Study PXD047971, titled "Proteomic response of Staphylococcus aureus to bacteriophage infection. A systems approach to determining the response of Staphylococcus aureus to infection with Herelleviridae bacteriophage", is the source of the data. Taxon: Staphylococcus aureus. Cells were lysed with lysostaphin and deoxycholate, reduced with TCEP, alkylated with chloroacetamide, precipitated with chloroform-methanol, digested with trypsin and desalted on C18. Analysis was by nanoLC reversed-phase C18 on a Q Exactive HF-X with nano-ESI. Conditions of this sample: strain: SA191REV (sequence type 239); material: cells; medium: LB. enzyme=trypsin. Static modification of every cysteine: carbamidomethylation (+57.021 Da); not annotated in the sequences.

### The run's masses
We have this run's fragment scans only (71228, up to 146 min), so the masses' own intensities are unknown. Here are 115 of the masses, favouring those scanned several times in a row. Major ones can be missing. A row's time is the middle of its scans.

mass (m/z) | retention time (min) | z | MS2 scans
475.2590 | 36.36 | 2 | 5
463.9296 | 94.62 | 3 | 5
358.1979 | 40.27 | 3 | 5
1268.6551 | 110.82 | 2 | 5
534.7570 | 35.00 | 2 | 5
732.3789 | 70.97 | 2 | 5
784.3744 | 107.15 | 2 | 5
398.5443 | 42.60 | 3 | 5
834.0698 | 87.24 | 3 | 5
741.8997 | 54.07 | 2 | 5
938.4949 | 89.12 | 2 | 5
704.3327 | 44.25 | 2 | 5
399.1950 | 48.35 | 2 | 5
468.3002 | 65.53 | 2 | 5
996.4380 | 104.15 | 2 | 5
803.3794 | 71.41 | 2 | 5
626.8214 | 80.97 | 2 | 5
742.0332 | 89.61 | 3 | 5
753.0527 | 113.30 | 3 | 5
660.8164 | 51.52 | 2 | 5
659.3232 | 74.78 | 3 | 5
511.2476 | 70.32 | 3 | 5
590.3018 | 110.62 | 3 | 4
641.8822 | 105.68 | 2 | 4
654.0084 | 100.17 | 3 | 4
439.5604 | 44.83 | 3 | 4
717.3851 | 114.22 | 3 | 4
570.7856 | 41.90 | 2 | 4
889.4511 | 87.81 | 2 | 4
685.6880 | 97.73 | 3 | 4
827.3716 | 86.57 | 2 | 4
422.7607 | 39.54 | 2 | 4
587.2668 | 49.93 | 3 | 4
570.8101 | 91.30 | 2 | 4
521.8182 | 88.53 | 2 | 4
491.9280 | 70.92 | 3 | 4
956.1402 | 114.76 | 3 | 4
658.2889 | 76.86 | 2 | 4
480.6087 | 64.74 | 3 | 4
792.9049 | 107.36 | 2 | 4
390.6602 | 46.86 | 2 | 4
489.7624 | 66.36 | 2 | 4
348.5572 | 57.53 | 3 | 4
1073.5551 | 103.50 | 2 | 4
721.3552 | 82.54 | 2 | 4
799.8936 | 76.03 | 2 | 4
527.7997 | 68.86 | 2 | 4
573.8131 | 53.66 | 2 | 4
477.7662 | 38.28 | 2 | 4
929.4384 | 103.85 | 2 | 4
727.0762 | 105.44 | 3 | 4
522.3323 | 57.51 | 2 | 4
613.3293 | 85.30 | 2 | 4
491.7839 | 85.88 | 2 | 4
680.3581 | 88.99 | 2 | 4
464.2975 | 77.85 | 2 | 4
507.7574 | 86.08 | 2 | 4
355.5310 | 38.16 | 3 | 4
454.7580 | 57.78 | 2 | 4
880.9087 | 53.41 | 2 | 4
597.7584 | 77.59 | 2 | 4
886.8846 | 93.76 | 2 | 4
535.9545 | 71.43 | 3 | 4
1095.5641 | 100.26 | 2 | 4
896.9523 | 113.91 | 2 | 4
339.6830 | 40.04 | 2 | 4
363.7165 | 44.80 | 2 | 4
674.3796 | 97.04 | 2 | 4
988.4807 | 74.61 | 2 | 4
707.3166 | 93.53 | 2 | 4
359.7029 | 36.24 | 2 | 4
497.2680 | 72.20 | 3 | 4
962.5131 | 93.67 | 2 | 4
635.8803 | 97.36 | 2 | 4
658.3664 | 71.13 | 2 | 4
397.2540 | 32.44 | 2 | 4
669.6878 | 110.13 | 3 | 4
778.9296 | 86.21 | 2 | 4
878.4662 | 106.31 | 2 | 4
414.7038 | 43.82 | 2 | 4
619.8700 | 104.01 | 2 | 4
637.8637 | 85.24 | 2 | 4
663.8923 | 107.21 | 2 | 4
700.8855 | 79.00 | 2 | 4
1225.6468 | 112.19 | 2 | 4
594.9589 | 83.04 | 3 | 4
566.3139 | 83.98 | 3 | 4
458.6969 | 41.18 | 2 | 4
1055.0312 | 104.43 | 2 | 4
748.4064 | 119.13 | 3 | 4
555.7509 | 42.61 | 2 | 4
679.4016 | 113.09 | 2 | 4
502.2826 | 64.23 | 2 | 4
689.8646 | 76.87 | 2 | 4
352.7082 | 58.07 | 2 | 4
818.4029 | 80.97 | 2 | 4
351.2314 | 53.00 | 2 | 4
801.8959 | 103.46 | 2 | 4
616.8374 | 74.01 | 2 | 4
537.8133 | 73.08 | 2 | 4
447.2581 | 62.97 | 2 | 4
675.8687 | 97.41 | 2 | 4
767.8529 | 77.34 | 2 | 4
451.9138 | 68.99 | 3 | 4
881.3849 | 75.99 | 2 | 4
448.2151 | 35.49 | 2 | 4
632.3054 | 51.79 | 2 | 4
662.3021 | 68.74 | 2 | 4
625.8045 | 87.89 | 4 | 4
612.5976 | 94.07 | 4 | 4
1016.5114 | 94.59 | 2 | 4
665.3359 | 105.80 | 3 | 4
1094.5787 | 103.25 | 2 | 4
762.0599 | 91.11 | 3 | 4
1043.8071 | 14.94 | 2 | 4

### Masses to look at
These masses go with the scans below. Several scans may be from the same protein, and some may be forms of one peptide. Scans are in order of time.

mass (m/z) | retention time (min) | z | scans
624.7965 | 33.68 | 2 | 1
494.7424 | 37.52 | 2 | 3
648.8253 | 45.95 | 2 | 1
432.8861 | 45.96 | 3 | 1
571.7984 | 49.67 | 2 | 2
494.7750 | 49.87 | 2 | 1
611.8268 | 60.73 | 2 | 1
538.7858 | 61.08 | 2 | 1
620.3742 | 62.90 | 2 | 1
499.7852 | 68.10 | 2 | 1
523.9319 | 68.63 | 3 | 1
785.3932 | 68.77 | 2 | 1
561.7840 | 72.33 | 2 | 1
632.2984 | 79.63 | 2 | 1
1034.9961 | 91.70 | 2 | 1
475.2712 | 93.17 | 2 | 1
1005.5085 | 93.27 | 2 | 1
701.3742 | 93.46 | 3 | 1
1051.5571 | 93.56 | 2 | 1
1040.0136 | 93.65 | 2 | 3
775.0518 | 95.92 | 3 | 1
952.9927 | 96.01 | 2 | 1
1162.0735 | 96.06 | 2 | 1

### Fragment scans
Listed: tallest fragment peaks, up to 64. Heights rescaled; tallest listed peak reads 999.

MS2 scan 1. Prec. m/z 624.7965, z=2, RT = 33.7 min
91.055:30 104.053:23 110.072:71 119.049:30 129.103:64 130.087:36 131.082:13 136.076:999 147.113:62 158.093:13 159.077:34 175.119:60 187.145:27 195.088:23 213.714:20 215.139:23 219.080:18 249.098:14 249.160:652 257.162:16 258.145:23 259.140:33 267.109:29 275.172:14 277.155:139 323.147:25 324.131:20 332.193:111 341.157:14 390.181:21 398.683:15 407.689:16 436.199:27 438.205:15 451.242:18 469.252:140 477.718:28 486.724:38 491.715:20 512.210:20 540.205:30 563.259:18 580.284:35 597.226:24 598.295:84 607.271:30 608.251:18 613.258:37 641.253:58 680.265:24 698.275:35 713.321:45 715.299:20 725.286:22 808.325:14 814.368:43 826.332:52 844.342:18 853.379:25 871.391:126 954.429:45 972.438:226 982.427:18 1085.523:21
Sequence: YLTGTDEHGQK
How sure: 0.99
From: Methionine--tRNA ligase (metG, P67578)
Labelled peaks:
immonium Y: 136.08
a2: 249.16
y9: 972.44
y4: 469.25
b2: 277.16
y8: 871.39
y3: 332.19
y5: 598.30
immonium H: 110.07
y1-H2O: 129.10
y1: 147.11
y9-H2O: 954.43
y6: 713.32
y7: 814.37
y9++: 486.72
y1-NH3: 130.09
y5-H2O: 580.28
internal TG: 159.08
internal EH: 267.11
y9-H2O++: 477.72
y8++: 436.20
internal LT-CO: 187.15
y8-H2O: 853.38
internal HGQ: 323.15
y2-NH3: 258.15
internal HG: 195.09
internal LT: 215.14
y10: 1085.52
internal EHG: 324.13
y4-H2O: 451.24
y2-H2O: 257.16
y7++: 407.69
y7-H2O++: 398.68
y2: 275.17
internal EH-H2O: 249.10
internal TG-CO: 131.08

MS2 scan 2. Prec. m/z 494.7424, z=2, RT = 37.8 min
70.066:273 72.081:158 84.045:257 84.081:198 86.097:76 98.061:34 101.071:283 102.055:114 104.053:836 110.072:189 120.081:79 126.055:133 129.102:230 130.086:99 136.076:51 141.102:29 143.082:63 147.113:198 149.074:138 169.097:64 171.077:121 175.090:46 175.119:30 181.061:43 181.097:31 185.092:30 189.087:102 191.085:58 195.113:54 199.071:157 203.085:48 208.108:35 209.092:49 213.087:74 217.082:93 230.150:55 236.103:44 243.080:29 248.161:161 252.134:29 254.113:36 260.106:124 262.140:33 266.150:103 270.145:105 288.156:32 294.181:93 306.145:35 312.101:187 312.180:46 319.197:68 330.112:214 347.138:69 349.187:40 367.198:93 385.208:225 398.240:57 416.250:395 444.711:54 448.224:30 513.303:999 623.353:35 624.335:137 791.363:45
Sequence: ESMQPPATK
How sure: 0.99
From: a variant or close relative of Methionine--tRNA ligase (metG, P67578)
Labelled peaks:
y5: 513.30
immonium M: 104.05
y4: 416.25
immonium Q: 101.07
immonium P: 70.07
immonium E-H2O: 84.05
y1-H2O: 129.10
b3-H2O: 330.11
immonium K-NH3: 84.08
y1: 147.11
y2: 248.16
b2-H2O: 199.07
y6-NH3: 624.34
internal MQ: 260.11
a1: 102.06
internal PAT: 270.15
internal PPA: 266.15
a2: 189.09
y1-NH3: 130.09
b2: 217.08
internal PPAT: 367.20
internal SMQ: 347.14
y3: 319.20
internal PA: 169.10
y4-H2O: 398.24
y2-H2O: 230.15
internal PP: 195.11
y6-H2O++: 312.18
y6-H2O: 623.35
internal PAT-H2O: 252.13
internal PA-CO: 141.10

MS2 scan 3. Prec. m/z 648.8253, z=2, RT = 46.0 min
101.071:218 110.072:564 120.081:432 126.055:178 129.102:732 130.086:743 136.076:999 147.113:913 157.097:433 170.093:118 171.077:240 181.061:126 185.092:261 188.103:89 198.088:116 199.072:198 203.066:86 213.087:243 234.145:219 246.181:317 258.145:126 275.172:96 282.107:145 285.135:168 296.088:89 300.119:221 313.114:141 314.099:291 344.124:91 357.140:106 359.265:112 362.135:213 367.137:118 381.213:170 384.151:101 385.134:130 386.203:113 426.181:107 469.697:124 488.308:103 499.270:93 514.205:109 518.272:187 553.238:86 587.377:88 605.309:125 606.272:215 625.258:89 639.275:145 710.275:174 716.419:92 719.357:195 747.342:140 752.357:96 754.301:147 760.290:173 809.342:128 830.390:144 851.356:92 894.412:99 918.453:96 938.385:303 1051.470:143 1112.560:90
Sequence: SPDSGHEVELVK
How sure: 0.99
From: Methionine--tRNA ligase (metG, P67578)
Labelled peaks:
y1: 147.11
y1-NH3: 130.09
y1-H2O: 129.10
immonium H: 110.07
a2: 157.10
y2: 246.18
b9: 938.39
b2: 185.09
b3: 300.12
b7: 710.28
b3-H2O: 282.11
b10: 1051.47
b8: 809.34
y11++: 605.31
b9++: 469.70
y3: 359.27
internal PDSG: 357.14
y4: 488.31
y9++: 499.27
y6: 716.42
y10: 1112.56
y5: 587.38
Probable second peptide in the scan: QSDAFNDHFSK [z=2] - y2 234.15, y3 381.21, y4 518.27, y6 747.34, y7 894.41

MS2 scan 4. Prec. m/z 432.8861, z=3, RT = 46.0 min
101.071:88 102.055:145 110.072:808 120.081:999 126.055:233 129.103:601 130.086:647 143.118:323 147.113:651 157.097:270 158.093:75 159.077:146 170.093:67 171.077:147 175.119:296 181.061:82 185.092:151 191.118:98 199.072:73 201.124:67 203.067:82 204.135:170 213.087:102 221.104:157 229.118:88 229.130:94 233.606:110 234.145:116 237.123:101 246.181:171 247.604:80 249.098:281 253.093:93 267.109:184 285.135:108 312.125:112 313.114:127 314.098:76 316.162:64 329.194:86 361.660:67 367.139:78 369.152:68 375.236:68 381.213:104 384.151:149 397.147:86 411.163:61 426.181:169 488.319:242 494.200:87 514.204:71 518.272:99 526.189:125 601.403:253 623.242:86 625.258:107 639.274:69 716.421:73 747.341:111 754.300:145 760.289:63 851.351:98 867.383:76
The same neutral mass as scan 3, in a different charge state and at about the same time. The peaks in common include that scan's b2, y1, y2 and y6.
Sequence: SPDSGHEVELVK
How sure: 0.90
From: Methionine--tRNA ligase (metG, P67578)
Labelled peaks:
immonium H: 110.07
y1: 147.11
y1-NH3: 130.09
y1-H2O: 129.10
a2: 157.10
y2: 246.18
b2: 185.09
immonium E: 102.06
internal PDSGH: 494.20
internal PDSGHE: 623.24
internal DSGH: 397.15
y6: 716.42
internal SGHE: 411.16

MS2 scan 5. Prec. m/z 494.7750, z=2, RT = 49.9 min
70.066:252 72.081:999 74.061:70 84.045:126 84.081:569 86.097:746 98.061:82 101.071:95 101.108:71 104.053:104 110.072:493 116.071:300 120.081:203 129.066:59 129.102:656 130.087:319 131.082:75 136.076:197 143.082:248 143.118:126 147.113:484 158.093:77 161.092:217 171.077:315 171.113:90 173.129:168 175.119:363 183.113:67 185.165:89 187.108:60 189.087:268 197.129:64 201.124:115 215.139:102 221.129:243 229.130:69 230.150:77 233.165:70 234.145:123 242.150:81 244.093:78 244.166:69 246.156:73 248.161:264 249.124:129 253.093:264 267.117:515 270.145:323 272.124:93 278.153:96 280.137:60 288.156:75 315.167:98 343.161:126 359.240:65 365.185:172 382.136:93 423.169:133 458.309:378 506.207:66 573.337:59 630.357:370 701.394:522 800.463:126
Sequence: STVAGDVIAR
How sure: 0.99
From: Methionine--tRNA ligase (metG, P67578)
Labelled peaks:
immonium V: 72.08
immonium L/I: 86.10
y7: 701.39
y4: 458.31
y6: 630.36
y1: 175.12
b3-H2O: 270.15
b2-H2O: 171.08
b2: 189.09
a2: 161.09
y8: 800.46
internal VAGD: 343.16
internal GDV: 272.12
internal AGD: 244.09
y1-NH3: 158.09
b3: 288.16
y2: 246.16
immonium T: 74.06
y2-NH3: 229.13
y3: 359.24
y5: 573.34

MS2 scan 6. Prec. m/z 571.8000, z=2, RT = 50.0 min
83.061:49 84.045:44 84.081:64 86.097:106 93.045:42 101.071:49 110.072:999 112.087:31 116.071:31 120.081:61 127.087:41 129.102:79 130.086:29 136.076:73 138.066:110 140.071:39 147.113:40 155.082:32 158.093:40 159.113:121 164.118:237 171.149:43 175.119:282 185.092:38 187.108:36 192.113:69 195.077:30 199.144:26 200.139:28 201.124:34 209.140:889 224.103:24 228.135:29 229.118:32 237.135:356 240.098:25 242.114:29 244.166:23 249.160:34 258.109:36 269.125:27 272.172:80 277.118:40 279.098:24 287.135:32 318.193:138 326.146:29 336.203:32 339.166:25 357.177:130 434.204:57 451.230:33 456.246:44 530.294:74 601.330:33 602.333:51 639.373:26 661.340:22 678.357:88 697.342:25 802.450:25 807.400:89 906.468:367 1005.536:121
Sequence: HVVEQVFER
How sure: 0.99
From: Methionine--tRNA ligase (metG, P67578)
Labelled peaks:
immonium H: 110.07
a2: 209.14
y7: 906.47
b2: 237.14
y1: 175.12
b3-H2O: 318.19
internal VEQ: 357.18
y8: 1005.54
y6: 807.40
y5: 678.36
immonium F: 120.08
y3-NH3: 434.20
immonium Q: 101.07
immonium E-H2O: 84.05
internal VVEQ: 456.25
internal VV-CO: 171.15
y1-NH3: 158.09
internal FE: 277.12
internal EQ: 258.11
internal VE-CO: 201.12
y3: 451.23
internal VE: 229.12
y2-NH3: 287.14
b3: 336.20
immonium R-NH3: 112.09
internal QV: 228.14
internal QV-CO: 200.14
internal VV: 199.14
internal VEQ-H2O: 339.17
internal EQ-H2O: 240.10

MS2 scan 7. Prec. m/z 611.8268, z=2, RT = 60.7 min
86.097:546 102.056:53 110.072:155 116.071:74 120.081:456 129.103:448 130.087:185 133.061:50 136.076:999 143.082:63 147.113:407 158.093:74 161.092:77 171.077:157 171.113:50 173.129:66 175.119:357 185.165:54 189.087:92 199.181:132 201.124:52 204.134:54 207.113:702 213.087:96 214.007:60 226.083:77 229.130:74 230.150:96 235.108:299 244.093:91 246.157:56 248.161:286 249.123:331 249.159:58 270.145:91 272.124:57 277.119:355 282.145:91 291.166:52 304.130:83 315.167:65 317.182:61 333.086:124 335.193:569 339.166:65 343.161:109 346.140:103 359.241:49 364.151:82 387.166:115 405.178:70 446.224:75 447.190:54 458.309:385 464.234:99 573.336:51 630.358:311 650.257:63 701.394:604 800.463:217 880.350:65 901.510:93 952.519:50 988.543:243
Compared with scan 5, this peptide measures about 234.10 Da heavier. Shared peaks include that scan's y1, y2, y3, y4, y5, y6, y7 and y8.
Sequence: AYSTVAGDVIAR
How sure: 0.99
From: Methionine--tRNA ligase (metG, P67578)
Labelled peaks:
immonium Y: 136.08
a2: 207.11
y7: 701.39
immonium L/I: 86.10
y4: 458.31
y1: 175.12
y6: 630.36
b2: 235.11
y10: 988.54
y8: 800.46
internal ST-H2O: 171.08
internal VAGD: 343.16
y9: 901.51
internal ST: 189.09
internal AGD: 244.09
b3-H2O: 304.13
internal ST-CO: 161.09
y1-NH3: 158.09
y2-NH3: 229.13
b4-H2O: 405.18
internal TV-CO: 173.13
internal GDV: 272.12
y2: 246.16
internal TV: 201.12
y5: 573.34
internal VA: 171.11
y3: 359.24

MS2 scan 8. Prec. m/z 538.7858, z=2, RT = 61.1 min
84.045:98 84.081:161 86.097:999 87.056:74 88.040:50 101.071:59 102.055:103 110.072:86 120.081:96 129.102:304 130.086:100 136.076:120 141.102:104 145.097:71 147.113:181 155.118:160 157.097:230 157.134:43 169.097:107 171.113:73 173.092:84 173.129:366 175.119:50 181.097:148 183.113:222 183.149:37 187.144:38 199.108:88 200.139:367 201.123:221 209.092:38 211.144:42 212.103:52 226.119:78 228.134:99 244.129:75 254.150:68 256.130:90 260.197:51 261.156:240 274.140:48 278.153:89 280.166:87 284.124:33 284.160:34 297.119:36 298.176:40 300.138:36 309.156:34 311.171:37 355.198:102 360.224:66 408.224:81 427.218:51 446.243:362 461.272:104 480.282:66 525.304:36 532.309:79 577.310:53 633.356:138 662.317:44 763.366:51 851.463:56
Sequence: ISLTTDPAMK
How sure: 0.50
Next best: ISITTDPAMK (0.50)
These differ only by I and L, which have the same mass.
From: Putative lipid kinase SAV0726 (SAV0726, Q99VP7)
Labelled peaks, assuming the first:
immonium L/I: 86.10
a2: 173.13
y4: 446.24
y1-H2O: 129.10
b2-H2O: 183.11
b2: 201.12
y1: 147.11
immonium K-NH3: 84.08
y1-NH3: 130.09
y2: 278.15
y7: 763.37
immonium D: 88.04
y6: 662.32
internal PAM: 300.14
internal DPA: 284.12
Probable second peptide in the scan: VGAPTVEGATVTATVNK [z=3] - b2 157.10, b3 228.13, y2 261.16, y3 360.22, y4 461.27, b6 525.30, y5 532.31, y6 633.36

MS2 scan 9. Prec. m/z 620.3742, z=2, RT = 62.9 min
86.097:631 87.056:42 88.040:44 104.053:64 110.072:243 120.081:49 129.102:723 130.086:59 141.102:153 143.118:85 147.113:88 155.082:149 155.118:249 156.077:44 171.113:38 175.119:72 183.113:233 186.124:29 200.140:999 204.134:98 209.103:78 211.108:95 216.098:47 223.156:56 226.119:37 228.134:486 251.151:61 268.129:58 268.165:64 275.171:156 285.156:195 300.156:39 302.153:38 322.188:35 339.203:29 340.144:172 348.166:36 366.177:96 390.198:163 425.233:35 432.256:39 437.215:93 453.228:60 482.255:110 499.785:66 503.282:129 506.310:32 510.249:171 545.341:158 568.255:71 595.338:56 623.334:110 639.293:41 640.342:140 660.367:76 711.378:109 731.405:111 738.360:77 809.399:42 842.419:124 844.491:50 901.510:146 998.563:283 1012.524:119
Sequence: IKPGLADLAVSR
How sure: 0.99
From: Methionine--tRNA ligase (metG, P67578)
Labelled peaks:
immonium L/I: 86.10
y10: 998.56
y5: 545.34
y9: 901.51
y7: 731.41
y6: 660.37
y1: 175.12
y10++: 499.79
y8: 844.49
immonium D: 88.04
y4: 432.26
b7-H2O++: 339.20

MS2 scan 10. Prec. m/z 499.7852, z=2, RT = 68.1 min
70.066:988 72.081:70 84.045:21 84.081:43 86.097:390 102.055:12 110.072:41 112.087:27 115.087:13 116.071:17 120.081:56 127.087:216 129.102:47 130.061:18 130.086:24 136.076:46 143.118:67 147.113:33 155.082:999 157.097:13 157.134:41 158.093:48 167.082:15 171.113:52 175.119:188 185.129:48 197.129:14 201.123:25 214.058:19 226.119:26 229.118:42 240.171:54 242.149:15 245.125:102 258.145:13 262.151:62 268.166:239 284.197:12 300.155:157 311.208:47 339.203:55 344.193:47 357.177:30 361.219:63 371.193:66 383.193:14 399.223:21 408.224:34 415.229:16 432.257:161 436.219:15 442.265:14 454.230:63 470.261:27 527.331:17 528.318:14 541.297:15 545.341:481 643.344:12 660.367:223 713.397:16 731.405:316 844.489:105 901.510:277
Compared with scan 9, the neutral mass is about 241.18 Da lighter. Recurring here: scan 9's y1, y4, y5, y6, y7, y8 and y9.
Sequence: PGLADLAVSR
How sure: 0.99
From: Methionine--tRNA ligase (metG, P67578)
Labelled peaks:
b2: 155.08
immonium P: 70.07
y5: 545.34
immonium L/I: 86.10
y7: 731.41
y9: 901.51
b3: 268.17
y6: 660.37
a2: 127.09
y1: 175.12
y4: 432.26
internal LAD: 300.16
y8: 844.49
y2-NH3: 245.13
immonium V: 72.08
internal GL-CO: 143.12
internal ADLA: 371.19
b5: 454.23
y3: 361.22
y2: 262.15
b4: 339.20
a3: 240.17
internal GL: 171.11
y1-NH3: 158.09
internal LA: 185.13
y3-NH3: 344.19
a4: 311.21
internal DL: 229.12
internal LA-CO: 157.13
internal GLAD: 357.18
immonium R-NH3: 112.09
internal DL-CO: 201.12
internal DLAV: 399.22
y5-H2O: 527.33
y4-NH3: 415.23
y7-H2O: 713.40
internal GLA: 242.15
b5-H2O: 436.22
y5-NH3: 528.32
internal AVS: 258.15
internal LAV: 284.20
y6-NH3: 643.34

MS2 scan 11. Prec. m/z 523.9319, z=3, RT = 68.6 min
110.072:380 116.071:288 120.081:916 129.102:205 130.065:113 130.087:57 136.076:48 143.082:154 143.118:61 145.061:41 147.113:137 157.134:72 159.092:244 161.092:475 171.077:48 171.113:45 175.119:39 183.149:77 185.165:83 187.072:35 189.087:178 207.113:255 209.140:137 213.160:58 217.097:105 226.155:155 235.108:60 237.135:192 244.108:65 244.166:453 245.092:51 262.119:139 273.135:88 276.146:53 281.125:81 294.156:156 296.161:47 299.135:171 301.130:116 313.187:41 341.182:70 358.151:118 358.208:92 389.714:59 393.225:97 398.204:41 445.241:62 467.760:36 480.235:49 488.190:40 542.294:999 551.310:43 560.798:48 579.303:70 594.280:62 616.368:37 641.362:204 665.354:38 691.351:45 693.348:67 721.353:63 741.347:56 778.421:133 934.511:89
Sequence: TSFNWGVHVPSNPK
How sure: 0.99
From: Methionine--tRNA ligase (metG, P67578)
Labelled peaks:
y5: 542.29
immonium F: 120.08
a2: 161.09
y2: 244.17
immonium H: 110.07
internal SF-CO: 207.11
immonium W: 159.09
y1-H2O: 129.10
y6: 641.36
internal VH: 237.14
b2: 189.09
internal PSN: 299.14
internal GVH: 294.16
y2-H2O: 226.16
internal FN: 262.12
y1: 147.11
internal VH-CO: 209.14
y7: 778.42
internal NWG: 358.15
internal NW: 301.13
internal SF-H2O: 217.10
internal GVHV: 393.23
y3: 358.21
y9: 934.51
internal NW-CO: 273.14
internal PSN-H2O: 281.13
y3-NH3: 341.18
internal WG: 244.11
y4: 445.24
internal SF: 235.11
y7++: 389.71
y1-NH3: 130.09
internal WGVH: 480.24
b2-H2O: 171.08
y10++: 560.80
y12++: 691.35
internal VPSN: 398.20
y9++: 467.76

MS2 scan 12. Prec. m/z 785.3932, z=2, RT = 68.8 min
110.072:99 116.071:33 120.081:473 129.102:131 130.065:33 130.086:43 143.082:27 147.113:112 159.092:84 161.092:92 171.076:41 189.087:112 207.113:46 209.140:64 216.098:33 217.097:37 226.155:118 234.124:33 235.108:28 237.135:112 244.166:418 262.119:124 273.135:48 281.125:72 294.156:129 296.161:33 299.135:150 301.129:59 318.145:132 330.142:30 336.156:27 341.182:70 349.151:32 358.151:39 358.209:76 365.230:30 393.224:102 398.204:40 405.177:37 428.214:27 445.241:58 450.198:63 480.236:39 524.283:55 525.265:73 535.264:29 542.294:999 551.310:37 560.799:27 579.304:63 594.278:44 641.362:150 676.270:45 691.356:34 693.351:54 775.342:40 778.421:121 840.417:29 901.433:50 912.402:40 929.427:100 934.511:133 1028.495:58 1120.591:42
The same neutral mass as scan 11, at another charge and at about the same time. Recurring here: scan 11's y3, y4, y5, y6, y7, y9, y10++ and y12++.
Sequence: TSFNWGVHVPSNPK
How sure: 0.99
From: Methionine--tRNA ligase (metG, P67578)
Labelled peaks:
y5: 542.29
immonium F: 120.08
y2: 244.17
y6: 641.36
internal PSN: 299.14
y9: 934.51
b3-H2O: 318.15
y1-H2O: 129.10
internal GVH: 294.16
internal FN: 262.12
y7: 778.42
y2-H2O: 226.16
b2: 189.09
internal VH: 237.14
y1: 147.11
internal GVHV: 393.22
b8: 929.43
immonium H: 110.07
a2: 161.09
immonium W: 159.09
y3: 358.21
y5-NH3: 525.27
internal PSN-H2O: 281.13
y3-NH3: 341.18
internal VH-CO: 209.14
b4: 450.20
internal NW: 301.13
y4: 445.24
b9: 1028.50
y5-H2O: 524.28
a8: 901.43
internal NW-CO: 273.14
internal SF-CO: 207.11
b6-NH3: 676.27
y1-NH3: 130.09
y10: 1120.59
b2-H2O: 171.08
b7-NH3: 775.34
b8-NH3: 912.40
internal VPSN: 398.20
internal WGVH: 480.24
internal NWG: 358.15
internal SF-H2O: 217.10
y12++: 691.36
internal FN-CO: 234.12
internal SFN: 349.15
internal SF: 235.11
y4-NH3: 428.21
y10++: 560.80
b3: 336.16

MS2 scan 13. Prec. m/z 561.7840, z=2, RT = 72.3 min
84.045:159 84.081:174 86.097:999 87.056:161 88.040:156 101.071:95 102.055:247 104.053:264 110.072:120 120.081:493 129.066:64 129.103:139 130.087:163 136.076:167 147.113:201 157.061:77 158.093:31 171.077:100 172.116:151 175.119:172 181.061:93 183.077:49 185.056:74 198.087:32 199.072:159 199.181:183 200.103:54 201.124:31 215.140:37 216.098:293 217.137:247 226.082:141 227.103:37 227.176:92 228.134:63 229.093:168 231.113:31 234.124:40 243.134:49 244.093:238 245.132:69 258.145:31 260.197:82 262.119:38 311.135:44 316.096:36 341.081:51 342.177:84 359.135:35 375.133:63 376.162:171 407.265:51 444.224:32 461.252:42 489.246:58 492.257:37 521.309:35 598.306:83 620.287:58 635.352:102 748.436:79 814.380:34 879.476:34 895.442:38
Sequence: NEMINNFIK
How sure: 0.99
From: Methionine--tRNA ligase (metG, P67578)
Labelled peaks:
immonium L/I: 86.10
immonium F: 120.08
a2: 216.10
immonium M: 104.05
internal MI-CO: 217.14
immonium E: 102.06
b2: 244.09
y1: 147.11
immonium K-NH3: 84.08
internal NNF: 376.16
internal NN: 229.09
y1-NH3: 130.09
a1: 87.06
immonium E-H2O: 84.05
b2-H2O: 226.08
y1-H2O: 129.10
y5: 635.35
internal INN: 342.18
y2: 260.20
y6: 748.44
internal MI: 245.13
internal IN: 228.13
b3: 375.13
internal INNF: 489.25
y3: 407.27
internal NF-CO: 234.12
internal NF: 262.12
y4: 521.31
y7: 879.48

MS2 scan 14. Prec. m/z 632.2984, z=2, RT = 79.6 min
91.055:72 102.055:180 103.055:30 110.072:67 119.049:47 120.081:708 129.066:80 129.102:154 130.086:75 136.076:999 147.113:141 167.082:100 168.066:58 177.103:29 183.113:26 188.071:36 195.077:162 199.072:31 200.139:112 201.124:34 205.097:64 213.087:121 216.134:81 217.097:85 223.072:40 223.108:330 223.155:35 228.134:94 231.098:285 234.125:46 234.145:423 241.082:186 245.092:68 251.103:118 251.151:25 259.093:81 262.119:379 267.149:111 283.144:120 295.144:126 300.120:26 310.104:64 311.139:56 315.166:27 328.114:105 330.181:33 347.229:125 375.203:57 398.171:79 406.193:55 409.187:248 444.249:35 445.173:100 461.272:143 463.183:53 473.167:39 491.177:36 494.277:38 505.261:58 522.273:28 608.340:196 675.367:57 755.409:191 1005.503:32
Sequence: EESYFFNISK
How sure: 0.99
From: Methionine--tRNA ligase (metG, P67578)
Labelled peaks:
immonium Y: 136.08
immonium F: 120.08
y2: 234.15
internal FN: 262.12
internal SY-CO: 223.11
a2: 231.10
internal FFN: 409.19
y5: 608.34
y6: 755.41
b2-H2O: 241.08
a1: 102.06
y1-H2O: 129.10
y4: 461.27
y1: 147.11
internal FF: 295.14
y3: 347.23
internal YF-CO: 283.14
internal SY: 251.10
internal NI-CO: 200.14
internal FF-CO: 267.15
b3-H2O: 328.11
internal NI: 228.13
y2-H2O: 216.13
b2: 259.09
internal SYF: 398.17
y1-NH3: 130.09
internal FNI: 375.20
internal YF: 311.14
internal FN-CO: 234.13
b4-H2O: 491.18
y4-NH3: 444.25
internal IS: 201.12
y8: 1005.50
internal FFNI: 522.27
internal NIS: 315.17
internal IS-H2O: 183.11

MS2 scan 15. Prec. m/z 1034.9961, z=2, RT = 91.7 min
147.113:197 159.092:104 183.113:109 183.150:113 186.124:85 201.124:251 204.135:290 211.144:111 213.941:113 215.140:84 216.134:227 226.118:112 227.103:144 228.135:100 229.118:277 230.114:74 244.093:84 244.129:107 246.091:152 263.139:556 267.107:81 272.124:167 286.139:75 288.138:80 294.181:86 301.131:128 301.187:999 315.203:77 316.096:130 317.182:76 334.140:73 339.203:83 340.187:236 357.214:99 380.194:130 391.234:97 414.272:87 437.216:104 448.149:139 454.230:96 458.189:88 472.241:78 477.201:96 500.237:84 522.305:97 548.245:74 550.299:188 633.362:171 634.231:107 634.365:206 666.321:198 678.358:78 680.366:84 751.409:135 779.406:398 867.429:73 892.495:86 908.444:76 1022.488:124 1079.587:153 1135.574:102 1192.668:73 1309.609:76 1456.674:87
Sequence: DSMNWNEITQGIEHIPGK
How sure: 0.99
From: Putative lipid kinase SAV0726 (SAV0726, Q99VP7)
Labelled peaks:
y3: 301.19
y2: 204.14
y1: 147.11
y10: 1079.59
b4: 448.15
internal IEH: 380.19
b3-H2O: 316.10
b5: 634.23
immonium W: 159.09
internal GIEH: 437.22
y4: 414.27
y2-H2O: 186.12
internal EITQ: 472.24
y11: 1192.67

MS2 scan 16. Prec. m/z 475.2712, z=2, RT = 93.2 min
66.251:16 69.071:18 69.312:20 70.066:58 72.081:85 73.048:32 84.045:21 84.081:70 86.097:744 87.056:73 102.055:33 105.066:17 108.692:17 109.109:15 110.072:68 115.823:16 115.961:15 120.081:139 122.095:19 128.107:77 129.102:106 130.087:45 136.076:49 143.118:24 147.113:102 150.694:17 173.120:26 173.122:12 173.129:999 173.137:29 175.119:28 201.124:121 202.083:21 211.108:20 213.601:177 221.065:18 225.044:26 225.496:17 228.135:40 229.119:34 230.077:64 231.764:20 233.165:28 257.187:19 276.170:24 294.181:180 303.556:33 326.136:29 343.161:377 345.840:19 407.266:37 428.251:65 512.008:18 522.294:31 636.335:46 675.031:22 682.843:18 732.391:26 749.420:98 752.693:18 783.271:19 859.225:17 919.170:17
Sequence: SILNDIFK
How sure: 0.99
From: Putative lipid kinase SAV0726 (SAV0726, Q99VP7)
Labelled peaks:
a2: 173.13
immonium L/I: 86.10
internal LND: 343.16
y2: 294.18
immonium F: 120.08
b2: 201.12
y1-H2O: 129.10
y1: 147.11
y6: 749.42
immonium N: 87.06
immonium K-NH3: 84.08
b4: 428.25
internal ND: 230.08
y5: 636.34
y1-NH3: 130.09
internal LN: 228.14
y3: 407.27
internal DI: 229.12
y4: 522.29
y6-NH3: 732.39
y2-H2O: 276.17
internal ND-CO: 202.08

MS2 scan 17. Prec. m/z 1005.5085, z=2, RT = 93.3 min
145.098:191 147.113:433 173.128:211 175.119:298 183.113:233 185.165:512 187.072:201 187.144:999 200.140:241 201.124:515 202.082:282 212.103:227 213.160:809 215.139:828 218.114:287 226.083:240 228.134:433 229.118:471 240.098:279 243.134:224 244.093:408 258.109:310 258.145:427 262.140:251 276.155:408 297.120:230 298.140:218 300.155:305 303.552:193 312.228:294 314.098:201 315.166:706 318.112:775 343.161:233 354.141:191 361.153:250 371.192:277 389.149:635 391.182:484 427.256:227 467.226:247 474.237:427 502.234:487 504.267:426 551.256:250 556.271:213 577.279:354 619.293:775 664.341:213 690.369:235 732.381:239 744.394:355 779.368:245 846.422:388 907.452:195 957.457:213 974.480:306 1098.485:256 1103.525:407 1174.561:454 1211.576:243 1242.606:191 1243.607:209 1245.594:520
Sequence: TLLNPTQFNYQLSIDDK
How sure: 0.90
From: Putative lipid kinase SAV0726 (SAV0726, Q99VP7)
Labelled peaks:
a2: 187.14
b2: 215.14
y1: 147.11
y5: 577.28
y2: 262.14
y6: 690.37
y10 isotope: 1243.61
y10: 1242.61
Probable second peptide in the scan: MADAILEGQQGVSNEEVAAEQNIDLDEK [z=3] - y2 276.16, b3 318.11, b4 389.15, y3 391.18, b5 502.23, y4 504.27, y5 619.29, y6 732.38, y7 846.42, y8 974.48, y9 1103.53, y10 1174.56, y11 1245.59

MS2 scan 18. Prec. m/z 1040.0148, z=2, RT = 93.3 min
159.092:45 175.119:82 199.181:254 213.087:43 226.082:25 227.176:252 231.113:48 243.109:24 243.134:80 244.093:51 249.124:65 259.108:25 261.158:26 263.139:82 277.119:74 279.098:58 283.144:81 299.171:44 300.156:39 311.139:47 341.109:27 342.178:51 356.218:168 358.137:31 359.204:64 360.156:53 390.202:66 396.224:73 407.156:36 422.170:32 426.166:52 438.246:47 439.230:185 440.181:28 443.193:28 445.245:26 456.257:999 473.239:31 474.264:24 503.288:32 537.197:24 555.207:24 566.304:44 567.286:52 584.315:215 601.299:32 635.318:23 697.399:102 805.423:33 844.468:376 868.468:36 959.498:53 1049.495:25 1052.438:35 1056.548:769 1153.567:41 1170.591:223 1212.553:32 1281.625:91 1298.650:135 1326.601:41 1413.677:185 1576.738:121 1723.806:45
Sequence: LLEFYDQNPDFIQPPSR
How sure: 0.99
From: Methionine--tRNA ligase (metG, P67578)
Labelled peaks:
y4: 456.26
y9: 1056.55
y7: 844.47
a2: 199.18
b2: 227.18
y10: 1170.59
y5: 584.32
y4-NH3: 439.23
y12: 1413.68
b3: 356.22
y11: 1298.65
y13: 1576.74
y6: 697.40
y11-NH3: 1281.63
y1: 175.12
internal FY-CO: 283.14
internal LE: 243.13
internal EF: 277.12
internal LEF: 390.20
internal EF-CO: 249.12
y3: 359.20
internal YD: 279.10
internal PDF: 360.16
y8: 959.50
y5-NH3: 567.29
internal FYD: 426.17
y3-NH3: 342.18
internal DQ: 244.09
internal FY: 311.14
y4-H2O: 438.25
y14: 1723.81
y5-H2O: 566.30
internal PD: 213.09
y10-NH3: 1153.57
internal YDQ: 407.16
internal EFY-H2O: 422.17
internal PDFIQ: 601.30
b4: 503.29
internal PDFI: 473.24
internal DQN: 358.14
internal EFY: 440.18
internal FI: 261.16
internal EF-H2O: 259.11
internal EFYD: 555.21
internal QN: 243.11

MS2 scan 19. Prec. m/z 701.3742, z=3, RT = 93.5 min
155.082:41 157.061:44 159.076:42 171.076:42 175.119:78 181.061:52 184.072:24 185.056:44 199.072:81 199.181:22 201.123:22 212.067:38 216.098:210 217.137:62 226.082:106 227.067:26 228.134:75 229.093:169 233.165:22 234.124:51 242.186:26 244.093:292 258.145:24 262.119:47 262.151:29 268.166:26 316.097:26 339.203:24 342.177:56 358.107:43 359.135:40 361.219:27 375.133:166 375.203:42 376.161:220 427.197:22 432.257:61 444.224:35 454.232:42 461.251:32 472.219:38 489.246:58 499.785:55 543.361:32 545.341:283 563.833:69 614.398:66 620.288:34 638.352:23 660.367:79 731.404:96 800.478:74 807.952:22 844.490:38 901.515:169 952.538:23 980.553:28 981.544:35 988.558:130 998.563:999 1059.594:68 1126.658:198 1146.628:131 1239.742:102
Against scan 9, the neutral mass is about 862.37 Da heavier. Recurring here: that scan's y4, y5, y6, y7, y8, y9, y10 and y10++.
Sequence: NEMINNFIKPGLADLAVSR
How sure: 0.99
From: Methionine--tRNA ligase (metG, P67578)
Labelled peaks:
y10: 998.56
b2: 244.09
y5: 545.34
internal NNF: 376.16
a2: 216.10
y11: 1126.66
y9: 901.52
internal NN: 229.09
b3: 375.13
b2-H2O: 226.08
y12: 1239.74
y7: 731.40
y6: 660.37
y1: 175.12
internal IN: 228.13
y11++: 563.83
y4: 432.26
internal INNF: 489.25
internal INN: 342.18
y10++: 499.79
internal NF-CO: 234.12
internal NF: 262.12
b3-NH3: 358.11
internal PGLAD: 454.23
internal NFI: 375.20
internal PG: 155.08
y8: 844.49
y10-NH3: 981.54
y2: 262.15
y10-H2O: 980.55
y3: 361.22
internal IK: 242.19
internal PGL: 268.17
b2-NH3: 227.07
internal PGLA: 339.20
internal AVS: 258.15
y15++: 807.95

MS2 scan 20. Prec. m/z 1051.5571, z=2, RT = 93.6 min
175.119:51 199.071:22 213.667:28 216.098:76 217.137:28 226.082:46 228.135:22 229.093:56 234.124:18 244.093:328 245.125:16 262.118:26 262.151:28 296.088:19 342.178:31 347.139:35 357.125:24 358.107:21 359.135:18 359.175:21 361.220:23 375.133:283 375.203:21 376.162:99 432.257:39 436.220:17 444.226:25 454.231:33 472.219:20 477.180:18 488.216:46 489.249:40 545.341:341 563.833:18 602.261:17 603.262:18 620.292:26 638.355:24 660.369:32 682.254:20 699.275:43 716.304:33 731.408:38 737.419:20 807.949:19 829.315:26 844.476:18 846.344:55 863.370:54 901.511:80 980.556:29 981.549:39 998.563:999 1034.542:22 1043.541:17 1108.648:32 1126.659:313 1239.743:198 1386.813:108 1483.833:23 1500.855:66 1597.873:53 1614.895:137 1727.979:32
Same neutral mass as scan 19, at another charge and at about the same time. Shared peaks include that scan's y6, y7, y9, y10, y11, y11++, y12 and y15++.
Sequence: NEMINNFIKPGLADLAVSR
How sure: 0.99
From: Methionine--tRNA ligase (metG, P67578)
Labelled peaks:
y10: 998.56
y5: 545.34
b2: 244.09
y11: 1126.66
b3: 375.13
y12: 1239.74
y15: 1614.90
y13: 1386.81
internal NNF: 376.16
y9: 901.51
a2: 216.10
y14: 1500.86
internal NN: 229.09
b7-NH3: 846.34
b7: 863.37
y15-NH3: 1597.87
y1: 175.12
b4: 488.22
b2-H2O: 226.08
b6-NH3: 699.28
internal INNF: 489.25
y4: 432.26
y7: 731.41
a3: 347.14
b6: 716.30
internal PGLAD: 454.23
y16: 1727.98
y6: 660.37
y11-H2O: 1108.65
internal INN: 342.18
y10-H2O: 980.56
y2: 262.15
internal NF: 262.12
b3-H2O: 357.13
y3: 361.22
y14-NH3: 1483.83
internal IN: 228.14
b3-NH3: 358.11
internal MIN: 359.18
internal NFI: 375.20
y15++: 807.95
y11++: 563.83
internal NF-CO: 234.12
b5: 602.26
y2-NH3: 245.13

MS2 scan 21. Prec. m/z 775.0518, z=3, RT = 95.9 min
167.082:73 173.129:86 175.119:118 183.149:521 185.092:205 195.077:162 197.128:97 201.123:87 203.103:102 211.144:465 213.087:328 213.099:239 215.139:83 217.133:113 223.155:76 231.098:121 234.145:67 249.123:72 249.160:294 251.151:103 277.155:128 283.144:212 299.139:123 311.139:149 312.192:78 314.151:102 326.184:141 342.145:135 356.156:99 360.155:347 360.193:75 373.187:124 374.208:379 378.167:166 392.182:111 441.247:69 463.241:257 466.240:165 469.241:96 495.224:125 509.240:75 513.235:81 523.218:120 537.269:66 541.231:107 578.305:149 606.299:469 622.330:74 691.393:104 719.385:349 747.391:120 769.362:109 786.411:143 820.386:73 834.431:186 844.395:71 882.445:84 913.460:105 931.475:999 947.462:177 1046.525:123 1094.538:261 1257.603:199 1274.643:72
Sequence: ETFYITTPIYYPSGNLHIGH
How sure: 0.99
From: Methionine--tRNA ligase (metG, P67578)
Labelled peaks:
y9: 931.48
internal PSGNLH: 606.30
internal PIY: 374.21
b3-H2O: 360.16
b2-H2O: 213.09
y10: 1094.54
y4: 463.24
y2: 213.10
y11: 1257.60
y8: 834.43
b3: 378.17
y9++: 466.24
y3: 326.18
b2: 231.10
b4-H2O: 523.22
y7: 747.39
b4: 541.23
y9-H2O: 913.46
a2: 203.10
internal PSGN: 356.16
internal PSGNL: 469.24
a4: 513.24
internal TPI: 312.19
internal PIYY: 537.27

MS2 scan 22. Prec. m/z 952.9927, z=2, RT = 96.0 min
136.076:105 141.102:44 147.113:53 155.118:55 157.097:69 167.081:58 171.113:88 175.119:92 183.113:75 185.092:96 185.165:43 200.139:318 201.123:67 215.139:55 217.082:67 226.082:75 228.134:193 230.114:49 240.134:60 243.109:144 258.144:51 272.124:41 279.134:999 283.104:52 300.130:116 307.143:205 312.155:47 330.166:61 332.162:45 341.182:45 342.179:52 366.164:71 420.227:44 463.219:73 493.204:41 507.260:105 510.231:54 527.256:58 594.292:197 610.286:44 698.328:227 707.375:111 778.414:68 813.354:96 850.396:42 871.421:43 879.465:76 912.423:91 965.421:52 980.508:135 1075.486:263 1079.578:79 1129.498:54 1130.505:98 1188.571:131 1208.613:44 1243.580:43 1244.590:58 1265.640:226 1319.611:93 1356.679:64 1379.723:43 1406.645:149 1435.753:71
Sequence: NINQGIGEVTTALSSICK
How sure: 0.99
From: Putative lipid kinase SAV0726 (SAV0726, Q99VP7)
Labelled peaks:
a2: 200.14
y12: 1265.64
y2: 307.14
y5: 594.29
b2: 228.13
y9: 980.51
internal NQG: 300.13
y6: 707.38
y4: 507.26
y10: 1079.58
y8: 879.47
y14: 1435.75
y7: 778.41
internal EVT: 330.17
b5: 527.26
b5-NH3: 510.23
y1: 147.11
b3: 342.18
internal EVT-H2O: 312.16
y3: 420.23
y11: 1208.61
Probable second peptide in the scan: VASELSMIYVDTGAMYR [z=2] - b2 171.11, y1 175.12, b3 258.14, y6 698.33, y7 813.35, y8 912.42, y9 1075.49, y10 1188.57, y11 1319.61, y12 1406.65

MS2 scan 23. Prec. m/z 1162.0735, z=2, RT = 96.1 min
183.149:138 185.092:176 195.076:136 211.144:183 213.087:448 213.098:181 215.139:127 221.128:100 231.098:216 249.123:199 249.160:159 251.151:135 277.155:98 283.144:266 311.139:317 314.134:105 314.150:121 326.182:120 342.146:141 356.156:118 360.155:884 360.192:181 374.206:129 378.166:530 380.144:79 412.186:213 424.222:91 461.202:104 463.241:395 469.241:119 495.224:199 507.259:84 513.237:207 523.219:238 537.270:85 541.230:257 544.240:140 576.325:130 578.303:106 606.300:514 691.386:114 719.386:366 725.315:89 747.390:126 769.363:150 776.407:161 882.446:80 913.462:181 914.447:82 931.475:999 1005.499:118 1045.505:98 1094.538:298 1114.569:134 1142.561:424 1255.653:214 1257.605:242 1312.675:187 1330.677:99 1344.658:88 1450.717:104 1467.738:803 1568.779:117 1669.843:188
The same neutral mass as scan 21, at another charge and at about the same time. Recurring here: that scan's b4, y2, y3, y4, y7, y9, y10 and y11.
Sequence: ETFYITTPIYYPSGNLHIGH
How sure: 0.99
From: Methionine--tRNA ligase (metG, P67578)
Labelled peaks:
y9: 931.48
b3-H2O: 360.16
y13: 1467.74
b3: 378.17
internal PSGNLH: 606.30
b2-H2O: 213.09
y4: 463.24
internal FY: 311.14
y10: 1094.54
internal FY-CO: 283.14
b4: 541.23
y11: 1257.61
b4-H2O: 523.22
b2: 231.10
internal TFY: 412.19
a4: 513.24
internal TF: 249.12
y15: 1669.84
internal PI: 211.14
y2: 213.10
y9-H2O: 913.46
internal PS: 185.09
internal YI-CO: 249.16
internal PI-CO: 183.15
internal LH: 251.15
y5: 576.33
internal PIY: 374.21
internal IT: 215.14
y7: 747.39
y3: 326.18
internal PSGNL: 469.24
internal PSGN: 356.16
y14: 1568.78
y13-NH3: 1450.72
internal TF-CO: 221.13
internal YI: 277.16
internal FYI: 424.22
internal PIYY: 537.27
y9-NH3: 914.45

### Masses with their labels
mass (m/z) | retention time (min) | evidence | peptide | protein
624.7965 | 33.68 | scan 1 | YLTGTDEHGQK | metG
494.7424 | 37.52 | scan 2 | ESMQPPATK | a variant or close relative of metG
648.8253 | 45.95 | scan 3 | SPDSGHEVELVK | metG
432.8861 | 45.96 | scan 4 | SPDSGHEVELVK | metG
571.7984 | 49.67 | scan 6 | HVVEQVFER | metG
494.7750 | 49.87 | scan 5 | STVAGDVIAR | metG
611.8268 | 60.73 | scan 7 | AYSTVAGDVIAR | metG
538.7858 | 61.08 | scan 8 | ISLTTDPAMK (I or L uncertain) | SAV0726
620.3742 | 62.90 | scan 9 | IKPGLADLAVSR | metG
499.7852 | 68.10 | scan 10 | PGLADLAVSR | metG
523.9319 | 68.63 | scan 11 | TSFNWGVHVPSNPK | metG
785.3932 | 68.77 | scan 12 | TSFNWGVHVPSNPK | metG
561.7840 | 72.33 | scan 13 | NEMINNFIK | metG
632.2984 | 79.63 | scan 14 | EESYFFNISK | metG
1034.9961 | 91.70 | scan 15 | DSMNWNEITQGIEHIPGK | SAV0726
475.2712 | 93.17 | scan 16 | SILNDIFK | SAV0726
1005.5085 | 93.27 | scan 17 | TLLNPTQFNYQLSIDDK | SAV0726
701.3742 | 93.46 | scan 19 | NEMINNFIKPGLADLAVSR | metG
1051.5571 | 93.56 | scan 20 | NEMINNFIKPGLADLAVSR | metG
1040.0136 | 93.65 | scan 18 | LLEFYDQNPDFIQPPSR | metG
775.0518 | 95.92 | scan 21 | ETFYITTPIYYPSGNLHIGH | metG
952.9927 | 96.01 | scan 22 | NINQGIGEVTTALSSICK | SAV0726
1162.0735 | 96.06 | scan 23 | ETFYITTPIYYPSGNLHIGH | metG

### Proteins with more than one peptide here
- Scans 1, 2, 3, 4, 5, 6, 7, 9, 10, 11, 12, 13, 14, 18, 19, 20, 21 and 23: 14 peptides of Methionine--tRNA ligase (metG, P67578) or of its close relatives.
- Scans 8, 15, 16, 17 and 22: 5 peptides of Putative lipid kinase SAV0726 (SAV0726, Q99VP7). These scans cover residues 20-37, 176-192, 237-244, 247-264 and 266-275 of its 305 residues.